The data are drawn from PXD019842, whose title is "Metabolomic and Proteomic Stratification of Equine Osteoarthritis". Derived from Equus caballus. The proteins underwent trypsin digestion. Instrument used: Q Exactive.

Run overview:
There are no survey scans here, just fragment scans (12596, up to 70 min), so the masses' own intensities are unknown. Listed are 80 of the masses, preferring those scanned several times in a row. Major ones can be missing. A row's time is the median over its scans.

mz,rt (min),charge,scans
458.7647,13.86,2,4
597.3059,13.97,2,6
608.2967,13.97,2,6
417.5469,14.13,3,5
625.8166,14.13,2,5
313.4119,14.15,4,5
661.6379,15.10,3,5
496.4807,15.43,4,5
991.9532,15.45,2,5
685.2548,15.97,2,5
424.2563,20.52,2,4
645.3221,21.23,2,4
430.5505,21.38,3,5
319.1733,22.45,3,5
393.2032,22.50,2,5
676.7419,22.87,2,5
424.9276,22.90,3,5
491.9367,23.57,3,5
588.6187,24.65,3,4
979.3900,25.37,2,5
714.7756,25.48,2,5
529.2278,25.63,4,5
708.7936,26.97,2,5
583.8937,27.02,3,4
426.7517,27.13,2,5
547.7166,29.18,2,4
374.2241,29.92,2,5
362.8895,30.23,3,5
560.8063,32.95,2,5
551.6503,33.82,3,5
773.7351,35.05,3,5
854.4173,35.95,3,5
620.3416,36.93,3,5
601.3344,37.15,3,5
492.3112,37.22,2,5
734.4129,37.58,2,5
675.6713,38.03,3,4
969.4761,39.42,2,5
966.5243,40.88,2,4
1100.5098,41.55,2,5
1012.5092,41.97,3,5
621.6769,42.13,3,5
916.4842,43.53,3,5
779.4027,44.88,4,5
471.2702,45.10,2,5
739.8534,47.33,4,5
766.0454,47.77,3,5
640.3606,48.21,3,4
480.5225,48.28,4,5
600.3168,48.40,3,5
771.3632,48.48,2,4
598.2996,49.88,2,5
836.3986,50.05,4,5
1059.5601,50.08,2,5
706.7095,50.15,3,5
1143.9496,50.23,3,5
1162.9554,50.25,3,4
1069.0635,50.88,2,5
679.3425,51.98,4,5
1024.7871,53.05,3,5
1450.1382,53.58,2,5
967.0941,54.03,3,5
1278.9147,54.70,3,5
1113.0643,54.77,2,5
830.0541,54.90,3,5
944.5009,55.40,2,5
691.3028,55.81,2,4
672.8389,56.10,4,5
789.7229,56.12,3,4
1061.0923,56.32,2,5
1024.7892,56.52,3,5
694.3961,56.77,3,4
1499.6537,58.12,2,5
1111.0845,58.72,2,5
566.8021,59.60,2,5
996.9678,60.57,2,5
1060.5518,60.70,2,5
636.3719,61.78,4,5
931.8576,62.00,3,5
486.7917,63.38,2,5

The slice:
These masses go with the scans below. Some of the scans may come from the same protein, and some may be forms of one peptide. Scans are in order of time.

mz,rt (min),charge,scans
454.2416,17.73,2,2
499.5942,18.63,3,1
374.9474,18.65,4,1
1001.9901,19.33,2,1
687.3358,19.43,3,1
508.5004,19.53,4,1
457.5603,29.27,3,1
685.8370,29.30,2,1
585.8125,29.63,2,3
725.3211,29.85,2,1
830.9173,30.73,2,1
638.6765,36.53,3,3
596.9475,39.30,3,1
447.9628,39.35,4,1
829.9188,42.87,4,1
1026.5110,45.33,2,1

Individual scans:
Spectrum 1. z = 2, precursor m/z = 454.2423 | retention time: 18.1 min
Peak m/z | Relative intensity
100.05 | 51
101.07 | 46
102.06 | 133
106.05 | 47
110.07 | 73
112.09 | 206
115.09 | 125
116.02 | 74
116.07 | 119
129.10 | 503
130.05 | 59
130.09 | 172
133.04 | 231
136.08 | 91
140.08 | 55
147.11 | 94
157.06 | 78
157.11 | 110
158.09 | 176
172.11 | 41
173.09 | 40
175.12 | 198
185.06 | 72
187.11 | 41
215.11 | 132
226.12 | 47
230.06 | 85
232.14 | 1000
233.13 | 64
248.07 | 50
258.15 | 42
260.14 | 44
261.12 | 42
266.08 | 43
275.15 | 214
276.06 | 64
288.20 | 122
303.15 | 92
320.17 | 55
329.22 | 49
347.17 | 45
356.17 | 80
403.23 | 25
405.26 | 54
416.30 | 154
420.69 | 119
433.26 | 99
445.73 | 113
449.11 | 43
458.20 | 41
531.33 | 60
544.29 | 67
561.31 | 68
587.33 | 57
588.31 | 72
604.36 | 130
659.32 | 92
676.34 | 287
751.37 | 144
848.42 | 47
Candidates:
#1 RYLQDGR - 99%
Peak identities: y1+ at 175.12; y2+ at 232.14; y3+ at 347.17; y5+ at 588.31; y6+ at 751.37; b2+ at 320.17; b3+ at 433.26; b4+ at 561.31; b5+ at 676.34; y1-H2O+ at 157.11; y1-NH3+ at 158.09; y2-NH3+ at 215.11; y4-NH3+ at 458.20; b2-NH3+ at 303.15; b4-NH3+ at 544.29; b5-NH3+ at 659.32; a3+ at 405.26; prec-NH3++ at 445.73; immonium Q at 101.07; immonium R-NH3 at 112.09; immonium Y at 136.08

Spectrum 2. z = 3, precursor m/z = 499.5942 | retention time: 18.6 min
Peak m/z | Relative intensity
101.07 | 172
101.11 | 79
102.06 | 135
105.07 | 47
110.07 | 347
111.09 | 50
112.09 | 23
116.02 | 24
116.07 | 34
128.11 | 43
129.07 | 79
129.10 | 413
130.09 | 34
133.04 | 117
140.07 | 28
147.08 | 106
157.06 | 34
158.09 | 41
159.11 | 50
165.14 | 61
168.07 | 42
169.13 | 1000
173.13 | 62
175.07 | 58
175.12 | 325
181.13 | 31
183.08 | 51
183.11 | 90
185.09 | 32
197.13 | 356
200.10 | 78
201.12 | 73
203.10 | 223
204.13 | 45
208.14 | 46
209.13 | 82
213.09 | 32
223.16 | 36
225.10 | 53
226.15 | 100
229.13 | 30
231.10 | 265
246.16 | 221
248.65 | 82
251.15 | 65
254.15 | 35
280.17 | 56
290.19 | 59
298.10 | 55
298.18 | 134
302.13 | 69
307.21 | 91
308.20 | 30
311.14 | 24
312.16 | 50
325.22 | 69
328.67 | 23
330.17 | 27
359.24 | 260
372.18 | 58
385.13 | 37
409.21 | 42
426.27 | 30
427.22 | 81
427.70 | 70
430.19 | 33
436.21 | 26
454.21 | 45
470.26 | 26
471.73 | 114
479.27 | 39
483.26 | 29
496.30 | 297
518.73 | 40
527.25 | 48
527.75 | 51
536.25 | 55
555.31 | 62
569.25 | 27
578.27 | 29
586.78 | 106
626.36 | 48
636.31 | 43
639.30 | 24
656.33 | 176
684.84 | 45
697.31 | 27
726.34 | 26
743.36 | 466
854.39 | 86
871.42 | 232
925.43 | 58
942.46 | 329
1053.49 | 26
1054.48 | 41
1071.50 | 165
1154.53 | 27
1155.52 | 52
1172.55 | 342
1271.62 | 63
Candidates:
#1 KPVTEAQSC(cam)HLAR - 99%
Peak identities: y1+ at 175.12; y2+ at 246.16; y3+ at 359.24; y4+ at 496.30; y4++ at 248.65; y5+ at 656.33; y5++ at 328.67; y6+ at 743.36; y6++ at 372.18; y7+ at 871.42; y7++ at 436.21; y8+ at 942.46; y8++ at 471.73; y9+ at 1071.50; y9++ at 536.25; y10+ at 1172.55; y10++ at 586.78; y11+ at 1271.62; y11++ at 636.31; y12++ at 684.84; b2+ at 226.15; b3+ at 325.22; b4+ at 426.27; b5+ at 555.31; b6+ at 626.36; y1-NH3+ at 158.09; y2-NH3+ at 229.13; y4-NH3+ at 479.27; y5-NH3+ at 639.30; y6-NH3+ at 726.34; y7-NH3+ at 854.39; y7-NH3++ at 427.70; y8-NH3+ at 925.43; y9-H2O+ at 1053.49; y9-NH3+ at 1054.48; y9-H2O++ at 527.25; y10-H2O+ at 1154.53; y10-NH3+ at 1155.52; y10-NH3++ at 578.27; b2-H2O+ at 208.14; b2-NH3+ at 209.13; b2-NH3++ at 105.07; b3-H2O+ at 307.21; b3-NH3+ at 308.20; a1+ at 101.11; int(PV-CO) at 169.13; int(VT-CO) at 173.13; int(VT-H2O) at 183.11; int(PV) at 197.13; int(AQ) at 200.10; int(VT) at 201.12; int(TE-CO) at 203.10; int(TE-H2O) at 213.09; int(HL-CO) at 223.16; int(TE) at 231.10; int(HL) at 251.15; int(PVT-H2O) at 280.17; int(C(cam)H) at 298.10; int(PVT) at 298.18; int(TEA) at 302.13; int(VTE-H2O) at 312.16; int(VTE) at 330.17; int(SC(cam)H) at 385.13; int(PVTE) at 427.22; int(TEAQ) at 430.19; immonium Q at 101.07; immonium E at 102.06; immonium H at 110.07; immonium R-NH3 at 112.09; immonium C(cam) at 133.04; y9-H2O++ isotope at 527.75

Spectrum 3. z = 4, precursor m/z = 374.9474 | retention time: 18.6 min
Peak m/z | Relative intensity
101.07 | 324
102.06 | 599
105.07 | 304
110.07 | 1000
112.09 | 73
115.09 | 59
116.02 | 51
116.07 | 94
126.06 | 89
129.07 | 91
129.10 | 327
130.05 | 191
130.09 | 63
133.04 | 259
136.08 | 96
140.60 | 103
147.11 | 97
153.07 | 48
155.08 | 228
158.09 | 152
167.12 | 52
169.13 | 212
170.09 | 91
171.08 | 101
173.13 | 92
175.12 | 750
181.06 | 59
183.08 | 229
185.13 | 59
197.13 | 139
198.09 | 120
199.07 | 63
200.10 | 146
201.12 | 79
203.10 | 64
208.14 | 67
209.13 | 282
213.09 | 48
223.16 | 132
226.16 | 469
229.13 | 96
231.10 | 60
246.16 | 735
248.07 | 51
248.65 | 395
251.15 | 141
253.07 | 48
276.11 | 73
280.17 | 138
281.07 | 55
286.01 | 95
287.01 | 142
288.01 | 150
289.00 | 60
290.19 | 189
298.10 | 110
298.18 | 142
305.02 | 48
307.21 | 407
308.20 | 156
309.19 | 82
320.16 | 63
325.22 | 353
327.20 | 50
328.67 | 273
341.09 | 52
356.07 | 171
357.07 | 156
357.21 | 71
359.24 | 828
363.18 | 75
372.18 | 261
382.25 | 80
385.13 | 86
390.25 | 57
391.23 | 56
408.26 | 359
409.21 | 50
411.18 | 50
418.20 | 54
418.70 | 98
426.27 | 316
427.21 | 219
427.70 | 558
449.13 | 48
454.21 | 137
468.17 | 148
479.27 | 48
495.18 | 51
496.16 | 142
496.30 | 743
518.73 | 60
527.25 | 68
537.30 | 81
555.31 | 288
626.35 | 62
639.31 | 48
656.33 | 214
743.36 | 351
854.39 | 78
The same neutral mass as scan 2, in a different charge state and at about the same time. Shared peaks include that scan's y2+, y3+, y4+, y4++, y5+, y5++, y6+ and y6++.
Candidates:
#1 KPVTEAQSC(cam)HLAR - 99%
Peak identities: y1+ at 175.12; y2+ at 246.16; y3+ at 359.24; y4+ at 496.30; y4++ at 248.65; y5+ at 656.33; y5++ at 328.67; y6+ at 743.36; y6++ at 372.18; b2+ at 226.16; b3+ at 325.22; b4+ at 426.27; b5+ at 555.31; b6+ at 626.35; y1-NH3+ at 158.09; y2-NH3+ at 229.13; y4-NH3+ at 479.27; y5-NH3+ at 639.31; y5-NH3++ at 320.16; y6-H2O++ at 363.18; y7-NH3+ at 854.39; y7-H2O++ at 427.21; y7-NH3++ at 427.70; y9-H2O++ at 527.25; b2-H2O+ at 208.14; b2-NH3+ at 209.13; b2-NH3++ at 105.07; b3-H2O+ at 307.21; b3-NH3+ at 308.20; b4-H2O+ at 408.26; b5-H2O+ at 537.30; int(PV-CO) at 169.13; int(VT-CO) at 173.13; int(LA) at 185.13; int(PV) at 197.13; int(AQ) at 200.10; int(VT) at 201.12; int(TE-CO) at 203.10; int(TE-H2O) at 213.09; int(HL-CO) at 223.16; int(TE) at 231.10; int(SC(cam)) at 248.07; int(HL) at 251.15; int(PVT-H2O) at 280.17; int(C(cam)H) at 298.10; int(PVT) at 298.18; int(SC(cam)H) at 385.13; int(C(cam)HL) at 411.18; immonium Q at 101.07; immonium E at 102.06; immonium H at 110.07; immonium R-NH3 at 112.09; immonium C(cam) at 133.04

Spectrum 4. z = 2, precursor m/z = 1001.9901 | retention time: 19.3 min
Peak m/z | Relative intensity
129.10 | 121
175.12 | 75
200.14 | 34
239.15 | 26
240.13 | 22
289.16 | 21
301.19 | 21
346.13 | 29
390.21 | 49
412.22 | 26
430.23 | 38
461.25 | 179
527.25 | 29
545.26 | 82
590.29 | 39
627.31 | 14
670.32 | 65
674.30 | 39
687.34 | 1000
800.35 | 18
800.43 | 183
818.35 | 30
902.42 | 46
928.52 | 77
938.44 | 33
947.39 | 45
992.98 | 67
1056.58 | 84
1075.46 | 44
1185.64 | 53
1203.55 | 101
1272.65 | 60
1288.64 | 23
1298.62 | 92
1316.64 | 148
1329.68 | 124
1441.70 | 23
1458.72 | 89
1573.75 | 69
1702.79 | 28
Candidates:
#1 KATEDEGSEQKIPEATNR - 99%
Peak identities: y1+ at 175.12; y2+ at 289.16; y3+ at 390.21; y4+ at 461.25; y5+ at 590.29; y6+ at 687.34; y7+ at 800.43; y8+ at 928.52; y9+ at 1056.58; y11+ at 1272.65; y12+ at 1329.68; y13+ at 1458.72; y14+ at 1573.75; y15+ at 1702.79; y16++ at 902.42; b2+ at 200.14; b3+ at 301.19; b4+ at 430.23; b5+ at 545.26; b6+ at 674.30; b8+ at 818.35; b9+ at 947.39; b10+ at 1075.46; b11+ at 1203.55; b12+ at 1316.64; y6-NH3+ at 670.32; y13-NH3+ at 1441.70; b4-H2O+ at 412.22; b5-H2O+ at 527.25; b8-H2O+ at 800.35; b12-H2O+ at 1298.62; a12+ at 1288.64; prec-H2O++ at 992.98; int(TED) at 346.13

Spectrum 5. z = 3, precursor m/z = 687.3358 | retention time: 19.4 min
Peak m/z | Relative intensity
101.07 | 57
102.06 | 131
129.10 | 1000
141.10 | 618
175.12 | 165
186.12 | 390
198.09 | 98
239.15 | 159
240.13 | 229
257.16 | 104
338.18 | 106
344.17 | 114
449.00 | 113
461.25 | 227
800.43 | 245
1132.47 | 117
Candidates:
#1 (cam)-KATEDEGSEQKIPEATNR - 35%
Peak identities: y1+ at 175.12; y4+ at 461.25; y6++ at 344.17; y7+ at 800.43; b1+ at 186.12; b2+ at 257.16; b10+ at 1132.47; b2-H2O+ at 239.15; b2-NH3+ at 240.13; immonium Q at 101.07; immonium E at 102.06

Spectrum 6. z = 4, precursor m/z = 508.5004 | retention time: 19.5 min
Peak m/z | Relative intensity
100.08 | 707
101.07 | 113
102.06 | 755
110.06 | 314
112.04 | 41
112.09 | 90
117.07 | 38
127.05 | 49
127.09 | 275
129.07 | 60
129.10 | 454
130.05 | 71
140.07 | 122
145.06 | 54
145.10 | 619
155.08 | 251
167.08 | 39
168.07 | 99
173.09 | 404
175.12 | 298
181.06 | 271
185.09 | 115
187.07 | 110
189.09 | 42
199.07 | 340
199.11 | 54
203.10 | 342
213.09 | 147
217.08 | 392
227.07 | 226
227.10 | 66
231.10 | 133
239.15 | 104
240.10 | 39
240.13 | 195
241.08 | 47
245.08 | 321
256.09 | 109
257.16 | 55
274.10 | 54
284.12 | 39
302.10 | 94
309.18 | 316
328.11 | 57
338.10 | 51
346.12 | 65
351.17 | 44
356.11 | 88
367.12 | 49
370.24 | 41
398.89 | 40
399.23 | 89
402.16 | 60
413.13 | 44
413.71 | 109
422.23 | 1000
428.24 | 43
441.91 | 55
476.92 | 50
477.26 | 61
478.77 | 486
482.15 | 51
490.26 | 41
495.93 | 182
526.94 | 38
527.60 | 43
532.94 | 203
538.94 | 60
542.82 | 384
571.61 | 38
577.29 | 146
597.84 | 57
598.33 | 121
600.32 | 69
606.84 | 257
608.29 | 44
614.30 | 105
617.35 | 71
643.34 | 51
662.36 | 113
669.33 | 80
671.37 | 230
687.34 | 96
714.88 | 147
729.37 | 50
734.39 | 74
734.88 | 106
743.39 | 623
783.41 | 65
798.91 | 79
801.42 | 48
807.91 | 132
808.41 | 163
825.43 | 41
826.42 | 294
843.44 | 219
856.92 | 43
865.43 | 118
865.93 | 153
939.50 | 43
Candidates:
#1 ATEDEGSEQKIPEATNRR - 99%
Peak identities: y1+ at 175.12; y5+ at 617.35; y5++ at 309.18; y7+ at 843.44; y7++ at 422.23; y8++ at 478.77; y9++ at 542.82; y10++ at 606.84; y11++ at 671.37; y12++ at 714.88; y12+++ at 476.92; y13++ at 743.39; y13+++ at 495.93; y14++ at 807.91; y14+++ at 538.94; y15++ at 865.43; y15+++ at 577.29; b2+ at 173.09; y3-NH3+ at 428.24; y5-NH3+ at 600.32; y6-NH3+ at 729.37; y7-H2O+ at 825.43; y7-NH3+ at 826.42; y7-NH3++ at 413.71; y8-NH3+ at 939.50; y10-H2O++ at 597.84; y10-NH3++ at 598.33; y11-H2O++ at 662.36; y13-H2O++ at 734.39; y13-NH3++ at 734.88; y14-H2O++ at 798.91; y15-NH3++ at 856.92; b2-H2O+ at 155.08; b3-H2O+ at 284.12; a2+ at 145.10; int(GS-CO) at 117.07; int(GS-H2O) at 127.05; int(GS) at 145.06; int(EG) at 187.07; int(SE-CO) at 189.09; int(SE-H2O) at 199.07; int(PE-CO) at 199.11; int(TE-CO) at 203.10; int(TE-H2O) at 213.09; int(SE) at 217.08; int(ED-H2O) at 227.07; int(PE) at 227.10; int(TE) at 231.10; int(ED) at 245.08; int(EGS-H2O) at 256.09; int(QK) at 257.16; int(EGS) at 274.10; int(DEG) at 302.10; int(TED-H2O) at 328.11; int(TED) at 346.12; int(QKI) at 370.24; int(GSEQ) at 402.16; int(PEATNR) at 669.33; immonium Q at 101.07; immonium E at 102.06; immonium R-NH3 at 112.09; y12+++ isotope at 477.26; y14++ isotope at 808.41; y15++ isotope at 865.93

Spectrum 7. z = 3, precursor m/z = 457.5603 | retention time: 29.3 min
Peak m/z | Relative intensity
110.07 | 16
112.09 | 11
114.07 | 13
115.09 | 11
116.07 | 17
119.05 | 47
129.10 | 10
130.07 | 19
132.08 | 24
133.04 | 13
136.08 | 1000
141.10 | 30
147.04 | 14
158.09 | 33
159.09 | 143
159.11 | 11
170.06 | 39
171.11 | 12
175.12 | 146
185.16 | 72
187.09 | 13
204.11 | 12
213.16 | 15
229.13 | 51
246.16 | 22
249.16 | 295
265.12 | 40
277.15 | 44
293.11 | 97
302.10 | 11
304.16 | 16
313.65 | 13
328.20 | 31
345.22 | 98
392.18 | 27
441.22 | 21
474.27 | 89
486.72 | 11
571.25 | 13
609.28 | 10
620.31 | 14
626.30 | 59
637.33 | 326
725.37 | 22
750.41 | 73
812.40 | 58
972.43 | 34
Candidates:
#1 VLWC(cam)SVGQHER - 99%
Peak identities: y1+ at 175.12; y2+ at 304.16; y3+ at 441.22; y5+ at 626.30; y5++ at 313.65; y6+ at 725.37; y7+ at 812.40; y8+ at 972.43; y8++ at 486.72; b2+ at 213.16; y1-NH3+ at 158.09; y5-NH3+ at 609.28; y9-NH3++ at 571.25; a2+ at 185.16; immonium H at 110.07; immonium R-NH3 at 112.09; immonium C(cam) at 133.04; immonium W at 159.09

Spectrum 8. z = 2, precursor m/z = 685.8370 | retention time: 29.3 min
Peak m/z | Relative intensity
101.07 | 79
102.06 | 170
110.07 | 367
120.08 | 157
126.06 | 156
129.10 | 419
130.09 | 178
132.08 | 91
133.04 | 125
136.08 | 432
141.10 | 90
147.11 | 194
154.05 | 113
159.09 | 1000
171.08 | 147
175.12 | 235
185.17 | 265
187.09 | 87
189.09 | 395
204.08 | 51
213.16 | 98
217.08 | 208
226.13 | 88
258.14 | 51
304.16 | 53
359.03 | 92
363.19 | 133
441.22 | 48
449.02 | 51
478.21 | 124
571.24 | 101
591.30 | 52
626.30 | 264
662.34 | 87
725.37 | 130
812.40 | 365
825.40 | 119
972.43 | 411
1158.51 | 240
Same neutral mass as scan 7, in a different charge state and at about the same time. Shared peaks include scan 7's b2+, y1+, y2+, y3+, y5+, y6+, y7+ and y8+.
Candidates:
#1 VLWC(cam)SVGQHER - 99%
Peak identities: y1+ at 175.12; y2+ at 304.16; y3+ at 441.22; y5+ at 626.30; y6+ at 725.37; y6++ at 363.19; y7+ at 812.40; y8+ at 972.43; y9+ at 1158.51; b2+ at 213.16; y9-NH3++ at 571.24; a2+ at 185.17; immonium Q at 101.07; immonium E at 102.06; immonium H at 110.07; immonium C(cam) at 133.04; immonium W at 159.09

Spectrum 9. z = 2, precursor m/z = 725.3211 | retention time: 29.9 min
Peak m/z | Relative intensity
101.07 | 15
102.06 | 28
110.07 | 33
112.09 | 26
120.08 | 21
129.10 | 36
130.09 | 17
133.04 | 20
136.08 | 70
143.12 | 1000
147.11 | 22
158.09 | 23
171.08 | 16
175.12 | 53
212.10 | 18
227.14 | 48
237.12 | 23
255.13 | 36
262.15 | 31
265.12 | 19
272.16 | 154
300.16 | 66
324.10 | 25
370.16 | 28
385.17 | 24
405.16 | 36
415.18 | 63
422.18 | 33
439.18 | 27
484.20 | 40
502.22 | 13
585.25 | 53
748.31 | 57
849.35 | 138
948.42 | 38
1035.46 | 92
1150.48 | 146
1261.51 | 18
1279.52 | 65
Candidates:
#1 (cam)-LEDSVTYYC(cam)SR - 85%
Peak identities: y1+ at 175.12; y2+ at 262.15; y3+ at 422.18; y4+ at 585.25; y5+ at 748.31; y6+ at 849.35; y7+ at 948.42; y8+ at 1035.46; y9+ at 1150.48; y10+ at 1279.52; b2+ at 300.16; b3+ at 415.18; b4+ at 502.22; y1-NH3+ at 158.09; y3-NH3+ at 405.16; y10-H2O+ at 1261.51; b4-H2O+ at 484.20; a1+ at 143.12; a2+ at 272.16; int(TY-CO) at 237.12; int(TY) at 265.12; int(YC(cam)) at 324.10; immonium E at 102.06; immonium R-NH3 at 112.09; immonium C(cam) at 133.04; immonium Y at 136.08

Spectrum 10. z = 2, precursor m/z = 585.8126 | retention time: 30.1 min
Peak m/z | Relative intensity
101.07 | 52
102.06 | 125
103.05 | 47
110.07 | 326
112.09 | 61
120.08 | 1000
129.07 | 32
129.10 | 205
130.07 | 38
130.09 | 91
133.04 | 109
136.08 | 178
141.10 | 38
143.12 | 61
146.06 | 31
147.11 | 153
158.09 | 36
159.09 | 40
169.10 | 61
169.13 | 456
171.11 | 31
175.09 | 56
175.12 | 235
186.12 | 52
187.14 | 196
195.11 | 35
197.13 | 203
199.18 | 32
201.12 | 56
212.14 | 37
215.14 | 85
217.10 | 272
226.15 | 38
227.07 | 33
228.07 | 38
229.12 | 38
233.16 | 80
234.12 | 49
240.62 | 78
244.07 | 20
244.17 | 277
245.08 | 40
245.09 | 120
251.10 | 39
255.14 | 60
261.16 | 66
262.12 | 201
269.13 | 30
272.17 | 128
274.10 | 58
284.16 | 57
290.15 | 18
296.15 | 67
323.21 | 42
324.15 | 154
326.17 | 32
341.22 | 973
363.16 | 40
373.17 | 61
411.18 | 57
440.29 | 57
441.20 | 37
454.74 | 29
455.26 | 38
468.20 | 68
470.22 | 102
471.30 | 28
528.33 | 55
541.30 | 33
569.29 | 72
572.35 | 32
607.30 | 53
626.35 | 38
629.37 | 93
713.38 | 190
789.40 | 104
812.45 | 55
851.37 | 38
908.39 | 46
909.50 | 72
Candidates:
#1 FNPVSGEVPPK - 99%
Peak identities: y1+ at 147.11; y2+ at 244.17; y3+ at 341.22; y4+ at 440.29; y6+ at 626.35; y7+ at 713.38; y8+ at 812.45; y9+ at 909.50; y9++ at 455.26; b2+ at 262.12; y1-H2O+ at 129.10; y1-NH3+ at 130.09; y2-H2O+ at 226.15; y3-H2O+ at 323.21; b2-NH3+ at 245.09; a2+ at 234.12; int(SGE) at 274.10; int(PVS) at 284.16; int(EVP) at 326.17; int(VSGE) at 373.17; int(PVSGE) at 470.22; int(PVSGEV) at 569.29; immonium E at 102.06; immonium F at 120.08

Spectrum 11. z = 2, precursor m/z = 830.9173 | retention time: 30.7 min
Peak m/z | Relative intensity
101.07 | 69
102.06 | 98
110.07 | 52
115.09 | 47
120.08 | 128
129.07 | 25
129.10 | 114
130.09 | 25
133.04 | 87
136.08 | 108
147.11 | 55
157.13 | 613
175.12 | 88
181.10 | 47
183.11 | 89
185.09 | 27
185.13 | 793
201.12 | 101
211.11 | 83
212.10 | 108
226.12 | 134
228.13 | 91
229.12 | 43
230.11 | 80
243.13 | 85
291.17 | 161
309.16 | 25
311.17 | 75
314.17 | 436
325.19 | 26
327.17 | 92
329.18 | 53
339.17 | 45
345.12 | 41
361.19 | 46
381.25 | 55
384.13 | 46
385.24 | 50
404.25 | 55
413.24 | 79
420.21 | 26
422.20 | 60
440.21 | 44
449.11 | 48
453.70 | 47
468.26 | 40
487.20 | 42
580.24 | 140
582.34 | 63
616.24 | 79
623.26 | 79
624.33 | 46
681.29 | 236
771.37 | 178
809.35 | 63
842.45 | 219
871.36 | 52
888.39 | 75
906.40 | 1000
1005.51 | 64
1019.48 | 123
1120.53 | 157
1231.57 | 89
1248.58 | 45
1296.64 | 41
Candidates:
#1 ALEVQTLPQTC(cam)EGSK - 99%
Peak identities: y1+ at 147.11; y3+ at 291.17; y4+ at 420.21; y5+ at 580.24; y6+ at 681.29; y7+ at 809.35; y8+ at 906.40; y8++ at 453.70; y9+ at 1019.48; y10+ at 1120.53; y11+ at 1248.58; b2+ at 185.13; b3+ at 314.17; b4+ at 413.24; y1-H2O+ at 129.10; y1-NH3+ at 130.09; y8-H2O+ at 888.39; y11-NH3+ at 1231.57; b6-H2O+ at 624.33; a2+ at 157.13; a4+ at 385.24; int(EV-CO) at 201.12; int(EV-H2O) at 211.11; int(QT-H2O) at 212.10; int(PQ) at 226.12; int(VQ) at 228.13; int(EV) at 229.12; int(QT) at 230.11; int(LE) at 243.13; int(PQT-H2O) at 309.16; int(VQT-H2O) at 311.17; int(PQT) at 327.17; int(VQT) at 329.18; int(PQTC(cam)) at 487.20; int(PQTC(cam)E) at 616.24; immonium Q at 101.07; immonium E at 102.06; immonium C(cam) at 133.04

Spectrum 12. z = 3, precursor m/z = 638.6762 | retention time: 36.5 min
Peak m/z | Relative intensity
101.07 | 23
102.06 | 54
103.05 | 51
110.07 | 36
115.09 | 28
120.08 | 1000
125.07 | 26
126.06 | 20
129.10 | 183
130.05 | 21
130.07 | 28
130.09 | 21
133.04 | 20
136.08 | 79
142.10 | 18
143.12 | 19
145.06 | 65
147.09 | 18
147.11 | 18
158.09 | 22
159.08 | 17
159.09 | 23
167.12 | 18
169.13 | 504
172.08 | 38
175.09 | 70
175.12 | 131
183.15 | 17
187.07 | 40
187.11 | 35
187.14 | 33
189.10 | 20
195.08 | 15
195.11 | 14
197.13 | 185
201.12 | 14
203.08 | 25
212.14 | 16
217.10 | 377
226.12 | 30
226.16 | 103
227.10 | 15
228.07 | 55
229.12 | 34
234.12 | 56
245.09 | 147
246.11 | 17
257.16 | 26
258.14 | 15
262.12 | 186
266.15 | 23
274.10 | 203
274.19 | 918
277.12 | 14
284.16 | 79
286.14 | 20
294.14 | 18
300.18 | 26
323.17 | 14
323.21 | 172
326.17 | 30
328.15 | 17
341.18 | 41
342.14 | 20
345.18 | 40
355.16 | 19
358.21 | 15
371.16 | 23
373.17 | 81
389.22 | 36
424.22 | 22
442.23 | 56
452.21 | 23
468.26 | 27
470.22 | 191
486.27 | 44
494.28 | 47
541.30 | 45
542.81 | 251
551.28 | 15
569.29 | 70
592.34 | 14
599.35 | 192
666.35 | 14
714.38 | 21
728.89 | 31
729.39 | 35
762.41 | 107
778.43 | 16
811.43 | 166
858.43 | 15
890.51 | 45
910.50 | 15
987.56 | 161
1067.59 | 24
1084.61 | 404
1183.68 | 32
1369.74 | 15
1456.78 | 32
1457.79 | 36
Relative to scan 10, this peptide measures about 743.40 Da heavier. Shared peaks include that scan's b2+. Moved by the same mass: that scan's y1+ to 890.51 (y7+ here), y2+ to 987.56 (y8+ here), y3+ to 1084.61 (y9+ here), y4+ to 1183.68 (y10+ here), y6+ to 1369.74 (y12+ here).
Candidates:
#1 FNPVSGEVPPKYPLDVR - 99%
Peak identities: y1+ at 175.12; y2+ at 274.19; y3+ at 389.22; y3++ at 195.11; y5+ at 599.35; y5++ at 300.18; y6+ at 762.41; y7+ at 890.51; y8+ at 987.56; y8++ at 494.28; y9+ at 1084.61; y9++ at 542.81; y10+ at 1183.68; y10++ at 592.34; y12+ at 1369.74; y13+ at 1456.78; y13++ at 728.89; y14++ at 778.43; b2+ at 262.12; y1-NH3+ at 158.09; y2-NH3+ at 257.16; y9-NH3+ at 1067.59; b2-NH3+ at 245.09; b3-NH3+ at 342.14; a2+ at 234.12; int(SG) at 145.06; int(GE-CO) at 159.08; int(PV-CO) at 169.13; int(GE) at 187.07; int(VS) at 187.11; int(PV) at 197.13; int(EV-CO) at 201.12; int(PK) at 226.16; int(EV) at 229.12; int(PVS-H2O) at 266.15; int(SGE) at 274.10; int(PVS) at 284.16; int(GEV) at 286.14; int(PPK) at 323.21; int(EVP) at 326.17; int(PVSG) at 341.18; int(VSGE) at 373.17; int(PVSGE) at 470.22; int(PPKY) at 486.27; int(PVSGEV) at 569.29; int(PKYPLD) at 714.38; immonium E at 102.06; immonium F at 120.08; immonium Y at 136.08; y13++ isotope at 729.39; y13+ isotope at 1457.79

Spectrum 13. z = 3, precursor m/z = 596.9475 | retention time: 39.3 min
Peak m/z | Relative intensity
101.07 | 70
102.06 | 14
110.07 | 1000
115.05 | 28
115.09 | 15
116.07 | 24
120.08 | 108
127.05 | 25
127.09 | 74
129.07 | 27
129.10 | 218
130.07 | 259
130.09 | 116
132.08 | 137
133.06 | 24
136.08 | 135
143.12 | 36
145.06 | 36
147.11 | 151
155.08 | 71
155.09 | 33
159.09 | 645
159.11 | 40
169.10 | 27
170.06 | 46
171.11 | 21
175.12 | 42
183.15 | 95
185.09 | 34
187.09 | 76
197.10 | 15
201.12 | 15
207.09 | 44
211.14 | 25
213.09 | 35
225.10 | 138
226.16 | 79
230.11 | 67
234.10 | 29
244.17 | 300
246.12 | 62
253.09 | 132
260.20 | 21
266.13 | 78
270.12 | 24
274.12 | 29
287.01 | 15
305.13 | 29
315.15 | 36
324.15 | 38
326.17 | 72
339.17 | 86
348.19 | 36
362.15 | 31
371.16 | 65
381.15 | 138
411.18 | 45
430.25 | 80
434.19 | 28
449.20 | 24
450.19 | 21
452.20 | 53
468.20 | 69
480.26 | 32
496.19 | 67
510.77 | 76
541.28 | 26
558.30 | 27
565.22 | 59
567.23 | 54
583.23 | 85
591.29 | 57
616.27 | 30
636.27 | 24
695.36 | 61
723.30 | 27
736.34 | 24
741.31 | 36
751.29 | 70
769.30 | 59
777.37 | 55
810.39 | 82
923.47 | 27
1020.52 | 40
Candidates:
#1 DGWHSWPIDHQWPK - 99%
Peak identities: y1+ at 147.11; y2+ at 244.17; y3+ at 430.25; y4+ at 558.30; y5+ at 695.36; y5++ at 348.19; y6+ at 810.39; y7+ at 923.47; y8+ at 1020.52; y8++ at 510.77; b4+ at 496.19; b5+ at 583.23; b6+ at 769.30; b10++ at 616.27; y1-H2O+ at 129.10; y1-NH3+ at 130.09; y2-H2O+ at 226.16; y4-NH3+ at 541.28; b5-H2O+ at 565.22; b6-H2O+ at 751.29; a2+ at 145.06; a4+ at 468.20; a6+ at 741.31; int(PI-CO) at 183.15; int(HS-CO) at 197.10; int(HS-H2O) at 207.09; int(PI) at 211.14; int(HS) at 225.10; int(SW-CO) at 246.12; int(DH) at 253.09; int(HQ) at 266.13; int(SW) at 274.12; int(QW) at 315.15; int(WH) at 324.15; int(PID) at 326.17; int(DHQ) at 381.15; int(WHS) at 411.18; int(HQW) at 452.20; int(DHQW) at 567.23; int(PIDHQ) at 591.29; int(PIDHQW) at 777.37; immonium Q at 101.07; immonium H at 110.07; immonium W at 159.09

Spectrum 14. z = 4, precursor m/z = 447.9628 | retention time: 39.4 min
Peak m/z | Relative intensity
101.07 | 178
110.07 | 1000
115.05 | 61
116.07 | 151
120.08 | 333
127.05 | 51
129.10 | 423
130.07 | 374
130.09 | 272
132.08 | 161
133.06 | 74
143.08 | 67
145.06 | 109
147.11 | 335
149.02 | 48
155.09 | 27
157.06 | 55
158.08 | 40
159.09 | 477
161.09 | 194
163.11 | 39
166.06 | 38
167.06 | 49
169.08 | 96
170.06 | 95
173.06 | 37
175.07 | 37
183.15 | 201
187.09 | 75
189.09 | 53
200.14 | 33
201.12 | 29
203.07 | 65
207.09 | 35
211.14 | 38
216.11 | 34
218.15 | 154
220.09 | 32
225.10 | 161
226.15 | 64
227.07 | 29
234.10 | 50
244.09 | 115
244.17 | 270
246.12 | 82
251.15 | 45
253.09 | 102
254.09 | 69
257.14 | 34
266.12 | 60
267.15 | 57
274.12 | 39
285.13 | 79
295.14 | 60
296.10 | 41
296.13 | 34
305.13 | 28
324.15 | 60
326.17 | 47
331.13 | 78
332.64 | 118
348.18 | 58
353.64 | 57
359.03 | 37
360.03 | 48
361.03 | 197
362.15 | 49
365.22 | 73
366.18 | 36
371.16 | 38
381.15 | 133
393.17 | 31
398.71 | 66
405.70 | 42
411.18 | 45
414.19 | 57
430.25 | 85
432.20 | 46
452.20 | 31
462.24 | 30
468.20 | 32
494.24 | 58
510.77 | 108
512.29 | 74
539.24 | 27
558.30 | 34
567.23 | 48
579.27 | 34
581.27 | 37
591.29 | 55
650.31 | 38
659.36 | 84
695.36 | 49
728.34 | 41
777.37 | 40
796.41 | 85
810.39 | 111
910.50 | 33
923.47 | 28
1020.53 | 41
Same neutral mass as scan 13, in a different charge state and at about the same time. Shared peaks include that scan's y3+, y4+, y5+, y5++, y6+, y7+, y8+ and y8++.
Candidates:
#1 DGWHSWPIDHQWPK - 99%
Peak identities: y1+ at 147.11; y2+ at 244.17; y3+ at 430.25; y4+ at 558.30; y5+ at 695.36; y5++ at 348.18; y6+ at 810.39; y6++ at 405.70; y7+ at 923.47; y7++ at 462.24; y8+ at 1020.53; y8++ at 510.77; b2+ at 173.06; b10+++ at 411.18; y1-H2O+ at 129.10; y1-NH3+ at 130.09; y2-H2O+ at 226.15; a2+ at 145.06; int(PID) at 326.17; int(IDH) at 366.18; int(DHQ) at 381.15; int(HQW) at 452.20; int(GWHS) at 468.20; int(IDHQ) at 494.24; int(DHQW) at 567.23; int(PIDHQ) at 591.29; int(PIDHQW) at 777.37; immonium Q at 101.07; immonium H at 110.07; immonium W at 159.09
Apparently also in the isolation window: TSDQIHFFFAK (3+, m/z 447.56): b2+ at 189.09; y2+ at 218.15; y3+ at 365.22; y4+ at 512.29; y5+ at 659.36; y6+ at 796.41

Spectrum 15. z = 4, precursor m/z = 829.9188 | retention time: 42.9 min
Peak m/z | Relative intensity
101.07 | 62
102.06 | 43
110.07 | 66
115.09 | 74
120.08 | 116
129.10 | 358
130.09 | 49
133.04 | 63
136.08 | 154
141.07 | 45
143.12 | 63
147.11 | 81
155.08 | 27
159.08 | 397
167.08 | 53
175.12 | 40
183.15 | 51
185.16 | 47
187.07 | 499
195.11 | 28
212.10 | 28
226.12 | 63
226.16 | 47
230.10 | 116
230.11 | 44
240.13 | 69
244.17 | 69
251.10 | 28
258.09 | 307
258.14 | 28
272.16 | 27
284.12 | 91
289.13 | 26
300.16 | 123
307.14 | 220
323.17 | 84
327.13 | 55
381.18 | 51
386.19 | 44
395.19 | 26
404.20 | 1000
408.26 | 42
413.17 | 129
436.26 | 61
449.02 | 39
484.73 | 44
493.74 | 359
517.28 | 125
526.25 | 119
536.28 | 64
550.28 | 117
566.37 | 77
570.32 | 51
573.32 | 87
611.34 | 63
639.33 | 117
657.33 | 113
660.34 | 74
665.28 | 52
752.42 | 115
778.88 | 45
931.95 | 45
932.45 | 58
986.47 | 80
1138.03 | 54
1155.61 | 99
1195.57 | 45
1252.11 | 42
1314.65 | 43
Candidates:
#1 DALPPQIHSPNDLVDYEKEPGEELLIPC(cam)K - 90%
Peak identities: y1+ at 147.11; y2+ at 307.14; y3+ at 404.20; y4+ at 517.28; y10+ at 1155.61; b2+ at 187.07; b3+ at 300.16; y1-H2O+ at 129.10; y1-NH3+ at 130.09; y2-H2O+ at 289.13; y3-H2O+ at 386.19; a2+ at 159.08; a3+ at 272.16; int(EPG) at 284.12; int(PPQ) at 323.17; int(PND) at 327.13; int(EPGE) at 413.17; int(LPPQ) at 436.26; int(PGEEL) at 526.25; int(PPQIH) at 573.32; int(PGEELL) at 639.33; int(PPQIHS) at 660.34; immonium Q at 101.07; immonium E at 102.06; immonium H at 110.07; immonium C(cam) at 133.04; immonium Y at 136.08

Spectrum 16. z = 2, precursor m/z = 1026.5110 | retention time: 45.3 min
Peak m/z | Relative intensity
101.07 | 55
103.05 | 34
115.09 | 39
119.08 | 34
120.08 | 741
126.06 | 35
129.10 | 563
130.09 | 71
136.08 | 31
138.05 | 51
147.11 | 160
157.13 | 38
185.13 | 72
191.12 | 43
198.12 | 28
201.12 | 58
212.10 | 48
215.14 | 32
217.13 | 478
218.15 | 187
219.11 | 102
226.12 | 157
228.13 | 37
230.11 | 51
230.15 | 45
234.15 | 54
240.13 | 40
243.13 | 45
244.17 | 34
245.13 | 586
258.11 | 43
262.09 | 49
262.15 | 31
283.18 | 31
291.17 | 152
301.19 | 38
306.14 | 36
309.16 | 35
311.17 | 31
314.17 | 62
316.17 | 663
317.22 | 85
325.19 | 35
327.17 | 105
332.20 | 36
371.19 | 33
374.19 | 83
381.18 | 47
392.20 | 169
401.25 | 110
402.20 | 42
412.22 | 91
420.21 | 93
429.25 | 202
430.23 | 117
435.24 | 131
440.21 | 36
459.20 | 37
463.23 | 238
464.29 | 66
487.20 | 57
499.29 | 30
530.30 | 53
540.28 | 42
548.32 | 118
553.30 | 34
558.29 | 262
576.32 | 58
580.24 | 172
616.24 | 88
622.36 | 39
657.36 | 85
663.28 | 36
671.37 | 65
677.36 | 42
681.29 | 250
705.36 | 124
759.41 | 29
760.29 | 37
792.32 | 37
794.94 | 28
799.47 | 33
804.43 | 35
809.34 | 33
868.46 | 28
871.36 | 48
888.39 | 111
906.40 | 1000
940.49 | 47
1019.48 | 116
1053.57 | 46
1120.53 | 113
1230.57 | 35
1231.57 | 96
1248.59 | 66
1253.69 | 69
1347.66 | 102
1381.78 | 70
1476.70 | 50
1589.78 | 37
Relative to scan 11, this peptide measures about 391.19 Da heavier. The peaks in common include that scan's y4+, y5+, y6+, y7+, y8+, y9+, y10+ and y11+. Moved by the same mass: scan 11's b2+ to 576.32 (b5+ here), b3+ to 705.36 (b6+ here), b4+ to 804.43 (b7+ here).
Candidates:
#1 FPFALEVQTLPQTC(cam)EGSK - 99%
Peak identities: y1+ at 147.11; y2+ at 234.15; y3+ at 291.17; y4+ at 420.21; y5+ at 580.24; y6+ at 681.29; y7+ at 809.34; y8+ at 906.40; y9+ at 1019.48; y10+ at 1120.53; y11+ at 1248.59; y12+ at 1347.66; y13+ at 1476.70; y14+ at 1589.78; b2+ at 245.13; b3+ at 392.20; b4+ at 463.23; b5+ at 576.32; b6+ at 705.36; b7+ at 804.43; y1-H2O+ at 129.10; y1-NH3+ at 130.09; y4-H2O+ at 402.20; y6-H2O+ at 663.28; y7-NH3+ at 792.32; y8-H2O+ at 888.39; y11-H2O+ at 1230.57; y11-NH3+ at 1231.57; b3-H2O+ at 374.19; a2+ at 217.13; a4+ at 435.24; a5+ at 548.32; a6+ at 677.36; int(AL-CO) at 157.13; int(AL) at 185.13; int(FA-CO) at 191.12; int(PQ-CO) at 198.12; int(QT-H2O) at 212.10; int(TL) at 215.14; int(FA) at 219.11; int(PQ) at 226.12; int(VQ) at 228.13; int(QT) at 230.11; int(LE) at 243.13; int(TC(cam)) at 262.09; int(PQT-H2O) at 309.16; int(ALE) at 314.17; int(PFA) at 316.17; int(PQT) at 327.17; int(FAL) at 332.20; int(PFAL) at 429.25; int(PQTC(cam)) at 487.20; int(PQTC(cam)E) at 616.24; int(PFALEV) at 657.36; immonium Q at 101.07; immonium F at 120.08
Apparently also in the isolation window: ATKEQLKTVLGNFSAFVAK (2+, m/z 1026.58): y2+ at 218.15; b3+ at 301.19; y3+ at 317.22; b4+ at 430.23; y4+ at 464.29; b5+ at 558.29; y6+ at 622.36; b6+ at 671.37; b7+ at 799.47; y9+ at 940.49; y10+ at 1053.57; y12+ at 1253.69; y13+ at 1381.78

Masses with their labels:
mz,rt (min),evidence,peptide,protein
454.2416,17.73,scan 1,RYLQDGR,AZGP1
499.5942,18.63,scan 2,KPVTEAQSC(cam)HLAR,Transferrin (F6PKE1)
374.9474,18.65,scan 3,KPVTEAQSC(cam)HLAR,Transferrin (F6PKE1)
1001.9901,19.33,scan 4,KATEDEGSEQKIPEATNR,SERPINC1
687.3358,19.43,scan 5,(cam)-KATEDEGSEQKIPEATNR (only a guess),"SERPINC1, if the peptide is right"
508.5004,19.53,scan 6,ATEDEGSEQKIPEATNRR,SERPINC1
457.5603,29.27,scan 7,VLWC(cam)SVGQHER,Transferrin (F6PKE1)
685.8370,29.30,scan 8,VLWC(cam)SVGQHER,Transferrin (F6PKE1)
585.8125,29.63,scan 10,FNPVSGEVPPK,HPX
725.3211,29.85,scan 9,(cam)-LEDSVTYYC(cam)SR,CFB
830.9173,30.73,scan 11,ALEVQTLPQTC(cam)EGSK,A2M
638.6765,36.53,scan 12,FNPVSGEVPPKYPLDVR,HPX
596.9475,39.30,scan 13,DGWHSWPIDHQWPK,HPX
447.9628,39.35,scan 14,DGWHSWPIDHQWPK,HPX
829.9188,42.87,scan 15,DALPPQIHSPNDLVDYEKEPGEELLIPC(cam)K,IL1RAP
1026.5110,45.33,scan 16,FPFALEVQTLPQTC(cam)EGSK,A2M

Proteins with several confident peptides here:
- Scans 2, 3, 7 and 8: 2 peptides of Transferrin (TF, F6PKE1). These scans cover residues 311-321 and 547-559 of its 656 residues.
- Scans 4 and 6: 2 peptides of Antithrombin-III (SERPINC1, A0A9L0S3J2). These scans cover residues 123-141 of its 524 residues. Scan 5 may belong here too.
- Scans 10, 12, 13 and 14: 3 peptides of Hemopexin (HPX, F6X1I8). These scans cover residues 211-227 and 290-303 of its 462 residues.
- Scans 11 and 16: 2 peptides of Alpha-2-macroglobulin (A2M, F6RI47). These scans cover residues 1341-1358 of its 1476 residues.